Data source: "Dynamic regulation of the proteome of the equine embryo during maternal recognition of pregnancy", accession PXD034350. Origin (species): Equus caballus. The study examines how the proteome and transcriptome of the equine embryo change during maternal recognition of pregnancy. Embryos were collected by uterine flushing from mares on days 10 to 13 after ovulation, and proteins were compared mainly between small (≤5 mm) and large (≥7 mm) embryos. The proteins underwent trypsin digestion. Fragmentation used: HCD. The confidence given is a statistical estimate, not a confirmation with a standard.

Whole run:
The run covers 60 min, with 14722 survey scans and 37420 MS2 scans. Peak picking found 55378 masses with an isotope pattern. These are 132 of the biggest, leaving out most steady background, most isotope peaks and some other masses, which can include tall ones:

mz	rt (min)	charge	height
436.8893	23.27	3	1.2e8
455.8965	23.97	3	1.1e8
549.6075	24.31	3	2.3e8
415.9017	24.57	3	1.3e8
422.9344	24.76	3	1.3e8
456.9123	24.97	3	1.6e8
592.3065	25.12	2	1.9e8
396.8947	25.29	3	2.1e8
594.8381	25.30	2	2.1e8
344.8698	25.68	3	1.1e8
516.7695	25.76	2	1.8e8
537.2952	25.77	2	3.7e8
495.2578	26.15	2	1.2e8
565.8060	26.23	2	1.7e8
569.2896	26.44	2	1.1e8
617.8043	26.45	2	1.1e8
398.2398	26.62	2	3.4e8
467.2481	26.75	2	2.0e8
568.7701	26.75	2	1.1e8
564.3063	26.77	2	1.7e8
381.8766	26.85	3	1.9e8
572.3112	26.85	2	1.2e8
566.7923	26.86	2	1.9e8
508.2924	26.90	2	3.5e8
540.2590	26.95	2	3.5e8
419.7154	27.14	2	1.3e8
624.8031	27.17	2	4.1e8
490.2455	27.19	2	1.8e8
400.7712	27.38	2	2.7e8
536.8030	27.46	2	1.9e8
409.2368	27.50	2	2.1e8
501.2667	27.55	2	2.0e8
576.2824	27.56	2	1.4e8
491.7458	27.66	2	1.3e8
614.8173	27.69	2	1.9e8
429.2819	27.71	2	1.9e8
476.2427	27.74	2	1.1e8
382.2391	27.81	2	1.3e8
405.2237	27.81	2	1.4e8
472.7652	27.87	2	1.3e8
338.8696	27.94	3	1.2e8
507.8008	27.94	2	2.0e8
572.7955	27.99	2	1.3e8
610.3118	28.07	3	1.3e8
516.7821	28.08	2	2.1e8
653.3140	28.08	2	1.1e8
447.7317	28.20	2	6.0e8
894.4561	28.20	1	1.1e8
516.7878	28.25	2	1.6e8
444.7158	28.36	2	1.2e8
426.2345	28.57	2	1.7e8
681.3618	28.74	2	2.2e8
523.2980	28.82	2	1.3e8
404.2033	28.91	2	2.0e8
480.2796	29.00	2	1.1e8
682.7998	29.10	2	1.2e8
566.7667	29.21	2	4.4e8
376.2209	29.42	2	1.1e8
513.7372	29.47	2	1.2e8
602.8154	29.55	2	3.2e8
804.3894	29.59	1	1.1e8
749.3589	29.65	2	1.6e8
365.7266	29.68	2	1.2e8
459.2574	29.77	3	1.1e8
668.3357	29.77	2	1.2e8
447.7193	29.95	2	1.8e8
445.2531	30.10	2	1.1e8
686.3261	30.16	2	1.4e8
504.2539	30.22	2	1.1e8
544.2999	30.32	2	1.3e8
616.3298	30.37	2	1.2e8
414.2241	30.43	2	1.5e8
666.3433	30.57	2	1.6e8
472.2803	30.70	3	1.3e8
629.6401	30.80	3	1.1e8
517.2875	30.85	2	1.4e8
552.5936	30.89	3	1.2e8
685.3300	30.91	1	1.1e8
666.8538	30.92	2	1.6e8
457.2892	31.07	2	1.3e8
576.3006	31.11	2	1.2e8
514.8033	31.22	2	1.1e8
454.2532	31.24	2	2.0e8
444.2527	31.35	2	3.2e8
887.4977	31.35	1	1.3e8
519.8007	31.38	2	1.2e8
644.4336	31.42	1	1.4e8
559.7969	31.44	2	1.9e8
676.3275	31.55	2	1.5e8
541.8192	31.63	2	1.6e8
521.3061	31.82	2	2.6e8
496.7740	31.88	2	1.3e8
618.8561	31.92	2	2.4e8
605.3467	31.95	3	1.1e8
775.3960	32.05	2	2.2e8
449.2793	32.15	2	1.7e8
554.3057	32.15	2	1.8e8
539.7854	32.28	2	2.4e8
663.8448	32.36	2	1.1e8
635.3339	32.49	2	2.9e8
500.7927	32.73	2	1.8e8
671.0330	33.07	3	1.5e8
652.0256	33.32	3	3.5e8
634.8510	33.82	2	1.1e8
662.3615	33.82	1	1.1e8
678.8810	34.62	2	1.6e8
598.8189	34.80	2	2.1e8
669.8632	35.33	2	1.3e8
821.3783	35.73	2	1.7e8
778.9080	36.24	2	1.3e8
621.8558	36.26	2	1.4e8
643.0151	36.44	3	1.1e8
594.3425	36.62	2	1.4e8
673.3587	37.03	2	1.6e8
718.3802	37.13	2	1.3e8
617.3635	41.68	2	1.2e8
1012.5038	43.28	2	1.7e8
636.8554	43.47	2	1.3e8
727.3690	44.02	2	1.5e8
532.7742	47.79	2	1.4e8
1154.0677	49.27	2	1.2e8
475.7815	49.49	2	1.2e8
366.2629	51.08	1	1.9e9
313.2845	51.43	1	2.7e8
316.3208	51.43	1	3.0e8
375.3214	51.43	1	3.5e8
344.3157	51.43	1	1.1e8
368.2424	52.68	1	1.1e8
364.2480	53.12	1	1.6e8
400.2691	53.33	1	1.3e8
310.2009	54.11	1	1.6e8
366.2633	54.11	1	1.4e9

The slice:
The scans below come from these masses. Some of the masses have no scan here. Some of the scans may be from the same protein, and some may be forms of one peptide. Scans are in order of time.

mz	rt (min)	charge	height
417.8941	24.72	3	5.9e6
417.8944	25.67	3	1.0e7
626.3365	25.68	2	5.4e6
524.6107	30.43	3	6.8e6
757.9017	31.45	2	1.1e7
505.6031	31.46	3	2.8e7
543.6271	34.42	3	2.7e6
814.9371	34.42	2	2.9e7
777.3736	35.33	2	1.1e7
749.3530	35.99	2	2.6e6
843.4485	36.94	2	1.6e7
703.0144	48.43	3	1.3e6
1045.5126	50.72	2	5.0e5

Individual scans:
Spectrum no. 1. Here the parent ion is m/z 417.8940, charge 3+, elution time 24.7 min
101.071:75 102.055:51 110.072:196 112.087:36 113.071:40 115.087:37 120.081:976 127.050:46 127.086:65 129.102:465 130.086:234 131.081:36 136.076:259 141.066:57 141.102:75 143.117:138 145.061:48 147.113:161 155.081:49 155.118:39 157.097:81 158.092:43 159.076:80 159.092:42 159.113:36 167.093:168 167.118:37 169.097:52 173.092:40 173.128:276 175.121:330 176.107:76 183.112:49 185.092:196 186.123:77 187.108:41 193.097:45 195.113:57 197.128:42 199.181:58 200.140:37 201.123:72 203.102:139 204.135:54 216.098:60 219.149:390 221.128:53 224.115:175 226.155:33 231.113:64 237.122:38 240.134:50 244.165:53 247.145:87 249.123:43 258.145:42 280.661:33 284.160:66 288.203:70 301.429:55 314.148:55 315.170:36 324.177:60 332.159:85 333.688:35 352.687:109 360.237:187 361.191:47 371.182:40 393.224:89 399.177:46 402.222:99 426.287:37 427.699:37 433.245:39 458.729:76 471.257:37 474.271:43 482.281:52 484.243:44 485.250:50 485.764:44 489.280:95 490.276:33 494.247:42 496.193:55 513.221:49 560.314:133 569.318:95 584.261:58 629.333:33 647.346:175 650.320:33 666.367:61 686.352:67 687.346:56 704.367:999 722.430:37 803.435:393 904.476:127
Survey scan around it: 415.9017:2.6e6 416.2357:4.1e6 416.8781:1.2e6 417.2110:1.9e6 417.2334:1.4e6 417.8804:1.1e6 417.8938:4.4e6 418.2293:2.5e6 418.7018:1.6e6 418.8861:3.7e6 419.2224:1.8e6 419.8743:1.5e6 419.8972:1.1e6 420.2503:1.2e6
Ions assigned: 175.121 is y1+, 360.237 is y2+, 489.280 is y3+, 560.314 is y4+, 280.661 is y4++, 647.346 is y5+, 324.177 is y5++, 704.367 is y6+, 352.687 is y6++, 803.435 is y7+, 402.222 is y7++, 904.476 is y8+, 247.145 is b2+, 158.092 is y1-NH3+, 629.333 is y5-H2O+, 315.170 is y5-H2O++, 686.352 is y6-H2O+, 687.346 is y6-NH3+, 219.149 is a2+, 127.050 is int GS-H2O, 129.102 is int VG-CO, 131.081 is int SA-CO, 141.066 is int SA-H2O, 145.061 is int GS, 157.097 is int VG, 159.076 is int SA, 173.128 is int TV-CO, 183.112 is int TV-H2O, 185.092 is int TT-H2O, 201.123 is int TV, 203.102 is int TT, 216.098 is int GSA, 221.128 is int FT-CO, 231.113 is int FT-H2O, 240.134 is int TVG-H2O, 249.123 is int FT, 258.145 is int TVG, 102.055 is Imm-E, 112.087 is Imm-R-NH3, 120.081 is Imm-F
Likeliest peptide: VFTTVGSAEK(cam)R
How sure: 70%
Other possibilities: VFTTVGSAE(cam)KR (5%)
Protein: Fatty acid synthase (FASN, F7DDN1), if the peptide is right

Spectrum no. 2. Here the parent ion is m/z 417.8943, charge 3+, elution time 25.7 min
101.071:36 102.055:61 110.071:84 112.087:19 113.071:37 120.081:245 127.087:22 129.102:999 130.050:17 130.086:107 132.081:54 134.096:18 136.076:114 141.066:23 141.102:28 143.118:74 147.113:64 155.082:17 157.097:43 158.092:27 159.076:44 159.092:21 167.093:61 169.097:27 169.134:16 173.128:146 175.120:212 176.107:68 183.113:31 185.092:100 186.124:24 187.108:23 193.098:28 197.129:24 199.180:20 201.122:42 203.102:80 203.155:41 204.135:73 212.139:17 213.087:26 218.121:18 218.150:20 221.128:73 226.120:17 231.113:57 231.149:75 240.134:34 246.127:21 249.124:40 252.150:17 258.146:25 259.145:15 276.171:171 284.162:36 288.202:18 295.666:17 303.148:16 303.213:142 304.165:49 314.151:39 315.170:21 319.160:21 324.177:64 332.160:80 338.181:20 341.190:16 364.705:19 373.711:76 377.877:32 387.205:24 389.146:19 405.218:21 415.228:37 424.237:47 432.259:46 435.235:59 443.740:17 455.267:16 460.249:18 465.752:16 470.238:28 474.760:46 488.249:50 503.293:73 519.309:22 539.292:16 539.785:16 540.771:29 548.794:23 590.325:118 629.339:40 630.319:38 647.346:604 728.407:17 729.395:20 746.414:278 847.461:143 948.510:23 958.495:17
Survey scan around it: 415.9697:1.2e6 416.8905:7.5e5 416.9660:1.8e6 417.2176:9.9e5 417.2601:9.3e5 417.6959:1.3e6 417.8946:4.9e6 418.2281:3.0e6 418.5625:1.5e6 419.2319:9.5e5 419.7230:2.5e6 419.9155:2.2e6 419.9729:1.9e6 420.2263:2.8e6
Ions assigned: 175.120 is y1+, 303.213 is y2+, 432.259 is y3+, 503.293 is y4+, 252.150 is y4++, 590.325 is y5+, 295.666 is y5++, 647.346 is y6+, 324.177 is y6++, 746.414 is y7+, 373.711 is y7++, 847.461 is y8+, 424.237 is y8++, 948.510 is y9+, 474.760 is y9++, 157.097 is b1+, 304.165 is b2+, 158.092 is y1-NH3+, 415.228 is y3-NH3+, 629.339 is y6-H2O+, 630.319 is y6-NH3+, 315.170 is y6-H2O++, 728.407 is y7-H2O+, 729.395 is y7-NH3+, 364.705 is y7-H2O++, 465.752 is y9-H2O++, 539.785 is y10-NH3++, 387.205 is b3-H2O+, 488.249 is b4-H2O+, 129.102 is a1+, 276.171 is a2+, 141.066 is int SA-H2O, 159.076 is int SA, 173.128 is int TV-CO, 183.113 is int TV-H2O, 185.092 is int TT-H2O, 201.122 is int TV, 203.102 is int TT, 221.128 is int FT-CO, 231.113 is int FT-H2O, 240.134 is int EK-H2O, 249.124 is int FT, 258.146 is int EK, 102.055 is Imm-E, 112.087 is Imm-R-NH3, 120.081 is Imm-F
Likeliest peptide: (cam)-VFTTVGSAEKR
How sure: 90%
Other possibilities: nothing close
Protein: Fatty acid synthase (FASN, F7DDN1)

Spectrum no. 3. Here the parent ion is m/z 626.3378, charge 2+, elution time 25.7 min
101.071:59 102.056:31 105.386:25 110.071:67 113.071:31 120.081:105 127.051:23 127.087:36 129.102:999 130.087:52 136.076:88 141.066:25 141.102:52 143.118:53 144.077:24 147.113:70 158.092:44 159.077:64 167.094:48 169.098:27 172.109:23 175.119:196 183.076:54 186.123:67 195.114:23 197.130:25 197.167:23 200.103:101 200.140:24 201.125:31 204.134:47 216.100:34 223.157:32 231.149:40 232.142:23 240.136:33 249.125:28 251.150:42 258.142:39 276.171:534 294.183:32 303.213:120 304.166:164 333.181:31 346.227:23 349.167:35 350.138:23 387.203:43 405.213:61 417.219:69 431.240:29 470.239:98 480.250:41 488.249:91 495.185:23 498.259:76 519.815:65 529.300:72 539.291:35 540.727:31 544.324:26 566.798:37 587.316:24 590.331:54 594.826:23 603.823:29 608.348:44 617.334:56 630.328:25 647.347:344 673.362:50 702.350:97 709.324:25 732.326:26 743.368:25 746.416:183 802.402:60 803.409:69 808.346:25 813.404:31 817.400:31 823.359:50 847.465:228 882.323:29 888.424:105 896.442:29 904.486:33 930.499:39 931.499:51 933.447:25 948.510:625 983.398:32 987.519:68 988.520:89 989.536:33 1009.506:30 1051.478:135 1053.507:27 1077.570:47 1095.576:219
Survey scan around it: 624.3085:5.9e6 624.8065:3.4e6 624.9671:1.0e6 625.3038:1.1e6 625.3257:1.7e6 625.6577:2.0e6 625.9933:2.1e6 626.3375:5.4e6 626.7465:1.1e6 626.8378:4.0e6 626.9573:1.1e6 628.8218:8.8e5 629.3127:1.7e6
The same neutral mass as scan 2, in a different charge state and at about the same time. The peaks in common include scan 2's b2+, y1+, y2+, y5+, y6+, y7+, y8+ and y9+.
Ions assigned: 175.119 is y1+, 303.213 is y2+, 590.331 is y5+, 647.347 is y6+, 746.416 is y7+, 847.465 is y8+, 948.510 is y9+, 1095.576 is y10+, 304.166 is b2+, 405.213 is b3+, 158.092 is y1-NH3+, 930.499 is y9-H2O+, 387.203 is b3-H2O+, 488.249 is b4-H2O+, 587.316 is b5-H2O+, 802.402 is b8-H2O+, 129.102 is a1+, 276.171 is a2+, 617.334 is precursor-H2O++, 141.066 is int SA-H2O, 159.077 is int SA, 201.125 is int TV, 216.100 is int GSA, 240.136 is int EK-H2O, 249.125 is int FT, 258.142 is int EK, 102.056 is Imm-E, 120.081 is Imm-F
Likeliest peptide: (cam)-VFTTVGSAEKR
How sure: 75%
Other possibilities: nothing close
Protein: Fatty acid synthase (FASN, F7DDN1), if the peptide is right

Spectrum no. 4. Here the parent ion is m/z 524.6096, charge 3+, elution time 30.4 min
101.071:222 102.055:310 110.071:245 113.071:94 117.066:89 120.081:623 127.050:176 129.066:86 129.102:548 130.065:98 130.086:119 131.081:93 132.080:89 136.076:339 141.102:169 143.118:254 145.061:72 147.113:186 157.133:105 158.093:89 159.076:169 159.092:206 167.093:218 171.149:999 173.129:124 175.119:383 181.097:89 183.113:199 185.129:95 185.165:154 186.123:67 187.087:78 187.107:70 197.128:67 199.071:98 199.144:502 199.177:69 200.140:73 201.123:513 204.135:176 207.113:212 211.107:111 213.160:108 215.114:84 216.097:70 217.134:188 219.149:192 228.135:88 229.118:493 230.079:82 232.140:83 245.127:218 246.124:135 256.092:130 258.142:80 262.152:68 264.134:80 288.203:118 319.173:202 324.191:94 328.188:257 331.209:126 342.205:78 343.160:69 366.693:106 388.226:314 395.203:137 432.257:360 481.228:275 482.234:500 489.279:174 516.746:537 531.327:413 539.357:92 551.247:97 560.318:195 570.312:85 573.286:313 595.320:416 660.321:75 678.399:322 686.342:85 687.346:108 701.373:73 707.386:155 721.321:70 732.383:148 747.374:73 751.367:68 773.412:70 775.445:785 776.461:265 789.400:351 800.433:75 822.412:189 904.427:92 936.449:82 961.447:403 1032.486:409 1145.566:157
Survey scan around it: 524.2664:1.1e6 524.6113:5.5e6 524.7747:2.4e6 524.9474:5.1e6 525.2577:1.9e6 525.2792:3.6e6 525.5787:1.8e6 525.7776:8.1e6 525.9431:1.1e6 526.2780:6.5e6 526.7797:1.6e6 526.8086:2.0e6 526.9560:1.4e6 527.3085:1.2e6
Ions assigned: -
Likeliest peptide: no reliable match

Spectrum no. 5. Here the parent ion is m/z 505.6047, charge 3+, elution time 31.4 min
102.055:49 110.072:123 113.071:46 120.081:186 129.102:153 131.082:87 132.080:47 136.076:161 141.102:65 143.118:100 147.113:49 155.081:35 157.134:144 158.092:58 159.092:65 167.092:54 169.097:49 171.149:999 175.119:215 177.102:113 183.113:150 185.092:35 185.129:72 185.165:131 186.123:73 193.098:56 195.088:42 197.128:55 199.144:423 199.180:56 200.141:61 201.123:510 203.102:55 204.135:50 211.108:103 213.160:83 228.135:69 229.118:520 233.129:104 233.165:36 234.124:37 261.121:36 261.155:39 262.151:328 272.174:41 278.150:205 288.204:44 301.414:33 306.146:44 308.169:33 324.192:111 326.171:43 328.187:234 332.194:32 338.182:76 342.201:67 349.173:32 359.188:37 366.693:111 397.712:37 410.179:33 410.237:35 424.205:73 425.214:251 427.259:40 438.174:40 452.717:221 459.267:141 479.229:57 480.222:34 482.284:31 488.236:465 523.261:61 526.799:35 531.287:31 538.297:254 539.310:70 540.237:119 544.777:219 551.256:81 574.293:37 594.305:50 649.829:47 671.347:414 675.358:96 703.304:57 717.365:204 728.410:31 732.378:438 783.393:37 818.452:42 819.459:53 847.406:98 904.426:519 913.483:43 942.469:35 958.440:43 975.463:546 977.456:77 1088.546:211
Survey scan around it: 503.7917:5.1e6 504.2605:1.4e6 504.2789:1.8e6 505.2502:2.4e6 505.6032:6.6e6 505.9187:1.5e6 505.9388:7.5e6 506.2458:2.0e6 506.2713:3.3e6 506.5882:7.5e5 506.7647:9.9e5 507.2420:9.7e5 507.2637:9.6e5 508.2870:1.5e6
Ions assigned: 175.119 is y1+, 262.151 is y2+, 425.214 is y3+, 538.297 is y4+, 675.358 is y5+, 338.182 is y5++, 732.378 is y6+, 366.693 is y6++, 847.406 is y7+, 424.205 is y7++, 904.426 is y8+, 452.717 is y8++, 975.463 is y9+, 488.236 is y9++, 1088.546 is y10+, 544.777 is y10++, 199.144 is b2+, 328.187 is b3+, 427.259 is b4+, 158.092 is y1-NH3+, 958.440 is y9-NH3+, 479.229 is y9-H2O++, 649.829 is y12-H2O++, 171.149 is a2+, 157.134 is int LA-CO, 167.092 is int GH-CO, 185.129 is int LA, 185.165 is int VL-CO, 195.088 is int GH, 201.123 is int VE-CO, 211.108 is int VE-H2O, 213.160 is int VL, 229.118 is int VE, 308.169 is int GHL, 324.192 is int EVL-H2O, 342.201 is int EVL, 102.055 is Imm-E, 110.072 is Imm-H, 136.076 is Imm-Y
Likeliest peptide: VVEVLAGDGHLYSR
How sure: 99%
Other possibilities: nothing close
Protein: Fatty acid synthase (FASN, F7DDN1)

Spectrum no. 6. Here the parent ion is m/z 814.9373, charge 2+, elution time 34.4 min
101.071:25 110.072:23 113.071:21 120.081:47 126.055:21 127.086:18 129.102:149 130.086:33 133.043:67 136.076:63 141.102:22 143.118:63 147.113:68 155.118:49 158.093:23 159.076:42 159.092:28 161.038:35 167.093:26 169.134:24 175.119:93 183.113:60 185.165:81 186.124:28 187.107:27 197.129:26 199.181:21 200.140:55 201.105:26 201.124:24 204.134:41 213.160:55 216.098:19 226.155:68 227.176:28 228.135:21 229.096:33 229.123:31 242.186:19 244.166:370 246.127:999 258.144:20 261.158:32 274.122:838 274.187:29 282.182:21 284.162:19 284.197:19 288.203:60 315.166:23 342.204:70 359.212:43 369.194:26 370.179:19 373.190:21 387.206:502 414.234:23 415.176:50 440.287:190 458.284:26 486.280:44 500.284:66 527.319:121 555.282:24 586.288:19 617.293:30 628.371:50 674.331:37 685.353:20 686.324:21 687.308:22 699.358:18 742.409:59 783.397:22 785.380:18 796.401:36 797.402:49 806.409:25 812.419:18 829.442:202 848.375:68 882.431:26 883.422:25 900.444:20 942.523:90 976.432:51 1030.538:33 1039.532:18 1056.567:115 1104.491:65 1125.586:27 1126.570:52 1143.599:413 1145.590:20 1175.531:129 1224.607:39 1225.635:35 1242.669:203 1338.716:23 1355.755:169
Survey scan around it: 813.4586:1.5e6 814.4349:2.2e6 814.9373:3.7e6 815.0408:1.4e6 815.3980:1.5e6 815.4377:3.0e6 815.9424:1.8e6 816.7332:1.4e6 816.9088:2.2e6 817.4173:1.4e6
Ions assigned: 147.113 is y1+, 244.166 is y2+, 440.287 is y4+, 527.319 is y5+, 628.371 is y6+, 742.409 is y7+, 829.442 is y8+, 942.523 is y9+, 1056.567 is y10+, 1143.599 is y11+, 1242.669 is y12+, 1355.755 is y13+, 274.122 is b2+, 387.206 is b3+, 486.280 is b4+, 129.102 is y1-H2O+, 130.086 is y1-NH3+, 226.155 is y2-H2O+, 812.419 is y8-NH3+, 1125.586 is y11-H2O+, 1126.570 is y11-NH3+, 1225.635 is y12-NH3+, 1338.716 is y13-NH3+, 369.194 is b3-H2O+, 133.043 is a1+, 246.127 is a2+, 359.212 is a3+, 169.134 is int PV-CO, 183.113 is int LS-H2O, 185.165 is int LV-CO, 187.107 is int VS, 197.129 is int PV, 199.181 is int IL-CO, 200.140 is int NL-CO, 201.124 is int LS, 213.160 is int LV, 216.098 is int NT, 227.176 is int IL, 228.135 is int NL, 284.162 is int SPV, 315.166 is int SNL, 414.234 is int LVSN
Likeliest peptide: C(cam)ILVSNLSNTSPVPK
How sure: 99%
Other possibilities: nothing close
Protein: Fatty acid synthase (FASN, F7DDN1)

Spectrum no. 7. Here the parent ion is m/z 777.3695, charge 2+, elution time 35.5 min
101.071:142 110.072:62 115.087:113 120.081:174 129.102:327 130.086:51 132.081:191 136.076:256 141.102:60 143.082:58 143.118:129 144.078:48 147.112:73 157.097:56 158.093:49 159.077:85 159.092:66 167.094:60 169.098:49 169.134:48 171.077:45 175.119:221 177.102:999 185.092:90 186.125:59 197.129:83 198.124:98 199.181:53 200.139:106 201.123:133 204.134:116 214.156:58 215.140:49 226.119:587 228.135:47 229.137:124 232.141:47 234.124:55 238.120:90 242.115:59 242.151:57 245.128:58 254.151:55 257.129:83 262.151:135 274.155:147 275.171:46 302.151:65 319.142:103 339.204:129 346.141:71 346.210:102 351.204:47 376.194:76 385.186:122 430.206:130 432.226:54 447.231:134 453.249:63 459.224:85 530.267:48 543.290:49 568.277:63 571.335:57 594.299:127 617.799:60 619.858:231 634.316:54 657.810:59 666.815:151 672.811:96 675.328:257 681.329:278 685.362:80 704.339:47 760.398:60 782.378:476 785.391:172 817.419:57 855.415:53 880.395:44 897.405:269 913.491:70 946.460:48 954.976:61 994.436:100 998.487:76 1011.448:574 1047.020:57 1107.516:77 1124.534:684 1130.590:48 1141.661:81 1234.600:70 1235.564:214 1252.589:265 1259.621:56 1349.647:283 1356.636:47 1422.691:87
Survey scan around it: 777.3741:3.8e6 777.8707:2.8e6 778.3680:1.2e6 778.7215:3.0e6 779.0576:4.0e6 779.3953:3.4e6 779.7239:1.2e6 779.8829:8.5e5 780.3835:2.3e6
Ions assigned: 175.119 is y1+, 262.151 is y2+, 376.194 is y3+, 447.231 is y4+, 594.299 is y5+, 681.329 is y6+, 782.378 is y7+, 897.405 is y8+, 1011.448 is y9+, 1124.534 is y10+, 1252.589 is y11+, 1349.647 is y12+, 675.328 is y12++, 302.151 is b2+, 430.206 is b3+, 543.290 is b4+, 1107.516 is b9+, 158.093 is y1-NH3+, 1235.564 is y11-NH3+, 617.799 is y11-H2O++, 666.815 is y12-NH3++, 177.102 is a1+, 274.155 is a2+, 198.124 is int PQ-CO, 200.139 is int LN-CO, 214.156 is int QL-CO, 226.119 is int PQ, 228.135 is int LN, 242.151 is int QL, 339.204 is int PQL, 453.249 is int PQLN, 568.277 is int PQLND, 101.071 is Imm-Q, 120.081 is Imm-F
Likeliest peptide: (cam)-FPQLNDTSFANSR
How sure: 85%
Other possibilities: nothing close
Protein: Fatty acid synthase (FASN, F7DDN1)

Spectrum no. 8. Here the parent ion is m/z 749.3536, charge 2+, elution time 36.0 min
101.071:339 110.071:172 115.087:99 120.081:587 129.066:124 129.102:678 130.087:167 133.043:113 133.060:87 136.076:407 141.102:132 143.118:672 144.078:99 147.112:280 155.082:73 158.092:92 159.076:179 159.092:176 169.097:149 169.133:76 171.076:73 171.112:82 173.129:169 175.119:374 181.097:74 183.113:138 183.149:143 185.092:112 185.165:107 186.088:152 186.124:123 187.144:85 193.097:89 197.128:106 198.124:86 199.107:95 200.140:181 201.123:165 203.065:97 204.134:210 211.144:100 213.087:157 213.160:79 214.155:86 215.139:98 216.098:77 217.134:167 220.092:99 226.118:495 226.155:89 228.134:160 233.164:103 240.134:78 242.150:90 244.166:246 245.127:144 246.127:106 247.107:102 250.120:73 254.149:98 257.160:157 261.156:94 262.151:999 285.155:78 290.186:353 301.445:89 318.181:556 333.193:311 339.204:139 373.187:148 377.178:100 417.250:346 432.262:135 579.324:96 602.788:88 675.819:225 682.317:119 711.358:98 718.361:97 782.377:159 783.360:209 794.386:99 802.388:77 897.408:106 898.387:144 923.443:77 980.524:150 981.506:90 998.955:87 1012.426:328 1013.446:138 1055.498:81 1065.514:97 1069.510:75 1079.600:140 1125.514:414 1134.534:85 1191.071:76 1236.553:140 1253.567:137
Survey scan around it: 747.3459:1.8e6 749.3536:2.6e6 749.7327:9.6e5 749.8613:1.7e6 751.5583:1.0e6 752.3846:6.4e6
Ions assigned: 175.119 is y1+, 262.151 is y2+, 377.178 is y3+, 682.317 is y6+, 783.360 is y7+, 898.387 is y8+, 1012.426 is y9+, 1125.514 is y10+, 1253.567 is y11+, 675.819 is y12++, 245.127 is b2+, 373.187 is b3+, 1236.553 is b11+, 158.092 is y1-NH3+, 217.134 is a2+, 339.204 is int PQL, 101.071 is Imm-Q, 120.081 is Imm-F
Likeliest peptide: FPQLNDTSFAN(deam)SR
How sure: 99%
Other possibilities: nothing close
Protein: Fatty acid synthase (FASN, F7DDN1)

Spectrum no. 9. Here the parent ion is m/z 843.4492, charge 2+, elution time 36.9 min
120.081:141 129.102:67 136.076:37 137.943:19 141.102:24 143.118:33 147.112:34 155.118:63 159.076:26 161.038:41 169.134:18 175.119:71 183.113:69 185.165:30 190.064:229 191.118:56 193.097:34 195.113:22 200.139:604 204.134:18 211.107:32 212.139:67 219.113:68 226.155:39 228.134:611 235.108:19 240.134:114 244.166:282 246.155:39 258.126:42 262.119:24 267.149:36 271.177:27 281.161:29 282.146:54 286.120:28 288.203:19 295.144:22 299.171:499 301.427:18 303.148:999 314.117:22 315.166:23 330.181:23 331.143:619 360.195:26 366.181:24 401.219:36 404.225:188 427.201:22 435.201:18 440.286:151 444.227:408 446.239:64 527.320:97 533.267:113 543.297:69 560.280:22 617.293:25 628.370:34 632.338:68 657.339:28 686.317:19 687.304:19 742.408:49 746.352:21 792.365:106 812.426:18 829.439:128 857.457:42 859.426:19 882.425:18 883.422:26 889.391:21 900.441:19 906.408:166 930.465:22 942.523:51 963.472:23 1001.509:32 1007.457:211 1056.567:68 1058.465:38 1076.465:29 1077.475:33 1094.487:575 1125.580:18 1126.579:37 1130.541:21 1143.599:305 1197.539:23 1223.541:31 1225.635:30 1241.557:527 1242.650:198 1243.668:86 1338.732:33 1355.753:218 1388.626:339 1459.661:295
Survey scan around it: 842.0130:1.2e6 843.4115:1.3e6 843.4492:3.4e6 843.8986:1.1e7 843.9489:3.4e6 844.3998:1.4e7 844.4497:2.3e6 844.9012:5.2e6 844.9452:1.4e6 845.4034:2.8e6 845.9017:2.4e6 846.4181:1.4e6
Ions assigned: 147.112 is y1+, 244.166 is y2+, 440.286 is y4+, 527.320 is y5+, 628.370 is y6+, 742.408 is y7+, 829.439 is y8+, 942.523 is y9+, 1056.567 is y10+, 1143.599 is y11+, 1355.753 is y13+, 331.143 is b2+, 444.227 is b3+, 543.297 is b4+, 857.457 is b7+, 129.102 is y1-H2O+, 226.155 is y2-H2O+, 1125.580 is y11-H2O+, 1126.579 is y11-NH3+, 1225.635 is y12-NH3+, 1338.732 is y13-NH3+, 190.064 is a1+, 303.148 is a2+, 315.166 is int SNL
Likeliest peptide: (cam)-C(cam)ILVSNLSNTSPVPK
How sure: 40%
Other possibilities: nothing close
Protein: Fatty acid synthase (FASN, F7DDN1), if the peptide is right

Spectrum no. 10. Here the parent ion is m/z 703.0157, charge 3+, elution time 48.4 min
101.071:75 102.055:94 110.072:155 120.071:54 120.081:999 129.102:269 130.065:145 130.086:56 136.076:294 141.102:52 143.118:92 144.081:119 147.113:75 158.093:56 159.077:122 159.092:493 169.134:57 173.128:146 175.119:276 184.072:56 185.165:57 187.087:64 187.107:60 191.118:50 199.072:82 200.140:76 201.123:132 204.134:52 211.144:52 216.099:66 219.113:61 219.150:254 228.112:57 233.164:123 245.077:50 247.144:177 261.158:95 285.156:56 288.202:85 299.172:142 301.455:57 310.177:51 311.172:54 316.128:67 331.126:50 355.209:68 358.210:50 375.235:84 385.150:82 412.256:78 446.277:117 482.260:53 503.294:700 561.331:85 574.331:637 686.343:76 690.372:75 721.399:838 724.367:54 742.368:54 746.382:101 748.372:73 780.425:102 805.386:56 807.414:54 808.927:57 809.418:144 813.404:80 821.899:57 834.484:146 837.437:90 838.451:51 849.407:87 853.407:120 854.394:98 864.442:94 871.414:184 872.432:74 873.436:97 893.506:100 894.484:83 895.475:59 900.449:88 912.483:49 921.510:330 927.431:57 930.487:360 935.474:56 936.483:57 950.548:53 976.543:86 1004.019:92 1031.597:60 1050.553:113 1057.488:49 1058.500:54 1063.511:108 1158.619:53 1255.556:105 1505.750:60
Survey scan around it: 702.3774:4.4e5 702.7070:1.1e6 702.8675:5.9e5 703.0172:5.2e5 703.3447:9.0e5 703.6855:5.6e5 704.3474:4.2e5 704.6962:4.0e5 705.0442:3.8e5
Ions assigned: 175.119 is y1+, 288.202 is y2+, 375.235 is y3+, 446.277 is y4+, 503.294 is y5+, 574.331 is y6+, 721.399 is y7+, 834.484 is y8+, 921.510 is y9+, 1050.553 is y10+, 299.172 is b3+, 412.256 is b4+, 742.368 is b7+, 871.414 is b8+, 1057.488 is b9+, 358.210 is y3-NH3+, 482.260 is b5-NH3+, 724.367 is b7-H2O+, 853.407 is b8-H2O+, 854.394 is b8-NH3+, 1255.556 is b11-H2O+, 101.071 is a1+, 158.093 is a2+, 159.077 is int AS, 173.128 is int LS-CO, 191.118 is int FA-CO, 201.123 is int LS, 216.099 is int SQ, 219.113 is int FA, 233.164 is int LF-CO, 245.077 is int DE, 261.158 is int LF, 316.128 is int EW, 331.126 is int SQD, 102.055 is Imm-E, 120.081 is Imm-F, 159.092 is Imm-W, 1058.500 is b9+ isotope
Likeliest peptide: QGLLSQDEWESLFAGASLR
How sure: 90%
Other possibilities: nothing close
Protein: Fatty acid synthase (FASN, F7DDN1)

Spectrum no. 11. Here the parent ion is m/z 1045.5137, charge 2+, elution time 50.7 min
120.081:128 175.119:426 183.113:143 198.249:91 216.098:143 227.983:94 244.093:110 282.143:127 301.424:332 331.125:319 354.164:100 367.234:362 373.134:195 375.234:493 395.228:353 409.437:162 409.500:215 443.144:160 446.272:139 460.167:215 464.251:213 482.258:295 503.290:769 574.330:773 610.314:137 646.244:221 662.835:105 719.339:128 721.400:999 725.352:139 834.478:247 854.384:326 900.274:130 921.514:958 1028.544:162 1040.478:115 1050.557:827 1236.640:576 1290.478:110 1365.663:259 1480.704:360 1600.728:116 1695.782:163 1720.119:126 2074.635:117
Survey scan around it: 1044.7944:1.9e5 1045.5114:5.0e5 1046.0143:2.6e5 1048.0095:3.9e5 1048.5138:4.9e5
Compared with scan 10, the neutral mass is about 17.01 Da lighter. Shared peaks include that scan's y3+, y4+, y5+, y6+, y7+, y8+, y9+ and y10+. Shifted by that mass: that scan's b7+ to 725.352, b8+ to 854.384, b9+ to 1040.478.
Ions assigned: 175.119 is y1+, 375.234 is y3+, 446.272 is y4+, 503.290 is y5+, 574.330 is y6+, 721.400 is y7+, 834.478 is y8+, 921.514 is y9+, 1050.557 is y10+, 1236.640 is y11+, 1365.663 is y12+, 1480.704 is y13+, 1695.782 is y15+, 282.143 is b3+, 395.228 is b4+, 482.258 is b5+, 610.314 is b6+, 725.352 is b7+, 854.384 is b8+, 1040.478 is b9+, 464.251 is b5-H2O+, 367.234 is a4+, 216.098 is int SQ, 244.093 is int QD, 331.125 is int SQD, 373.134 is int QDE, 460.167 is int SQDE, 120.081 is Imm-F
Likeliest peptide: (pyro)-QGLLSQDEWESLFAGASLR
How sure: 99%
Other possibilities: nothing close
Protein: Fatty acid synthase (FASN, F7DDN1)

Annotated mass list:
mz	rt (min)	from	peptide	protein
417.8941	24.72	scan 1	VFTTVGSAEK(cam)R (uncertain)	FASN, if the peptide is right
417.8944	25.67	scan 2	(cam)-VFTTVGSAEKR	FASN
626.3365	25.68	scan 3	(cam)-VFTTVGSAEKR (uncertain)	FASN, if the peptide is right
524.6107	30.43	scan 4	unknown	-
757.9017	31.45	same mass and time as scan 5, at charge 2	VVEVLAGDGHLYSR	FASN
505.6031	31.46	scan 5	VVEVLAGDGHLYSR	FASN
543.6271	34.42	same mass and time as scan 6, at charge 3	C(cam)ILVSNLSNTSPVPK	FASN
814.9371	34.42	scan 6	C(cam)ILVSNLSNTSPVPK	FASN
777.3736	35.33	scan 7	(cam)-FPQLNDTSFANSR	FASN
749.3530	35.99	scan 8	FPQLNDTSFAN(deam)SR	FASN
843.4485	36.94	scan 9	(cam)-C(cam)ILVSNLSNTSPVPK (only a guess)	FASN, if the peptide is right
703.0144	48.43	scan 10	QGLLSQDEWESLFAGASLR	FASN
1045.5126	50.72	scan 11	(pyro)-QGLLSQDEWESLFAGASLR	FASN

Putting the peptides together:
- Scans 2, 5, 6, 7, 8, 10 and 11: 5 peptides of Fatty acid synthase (FASN, F7DDN1). These scans cover residues 1324-1337, 1452-1470, 1553-1567, 1777-1787 and 1794-1806 of its 2594 residues. Scans 1, 3 and 9 may belong here too.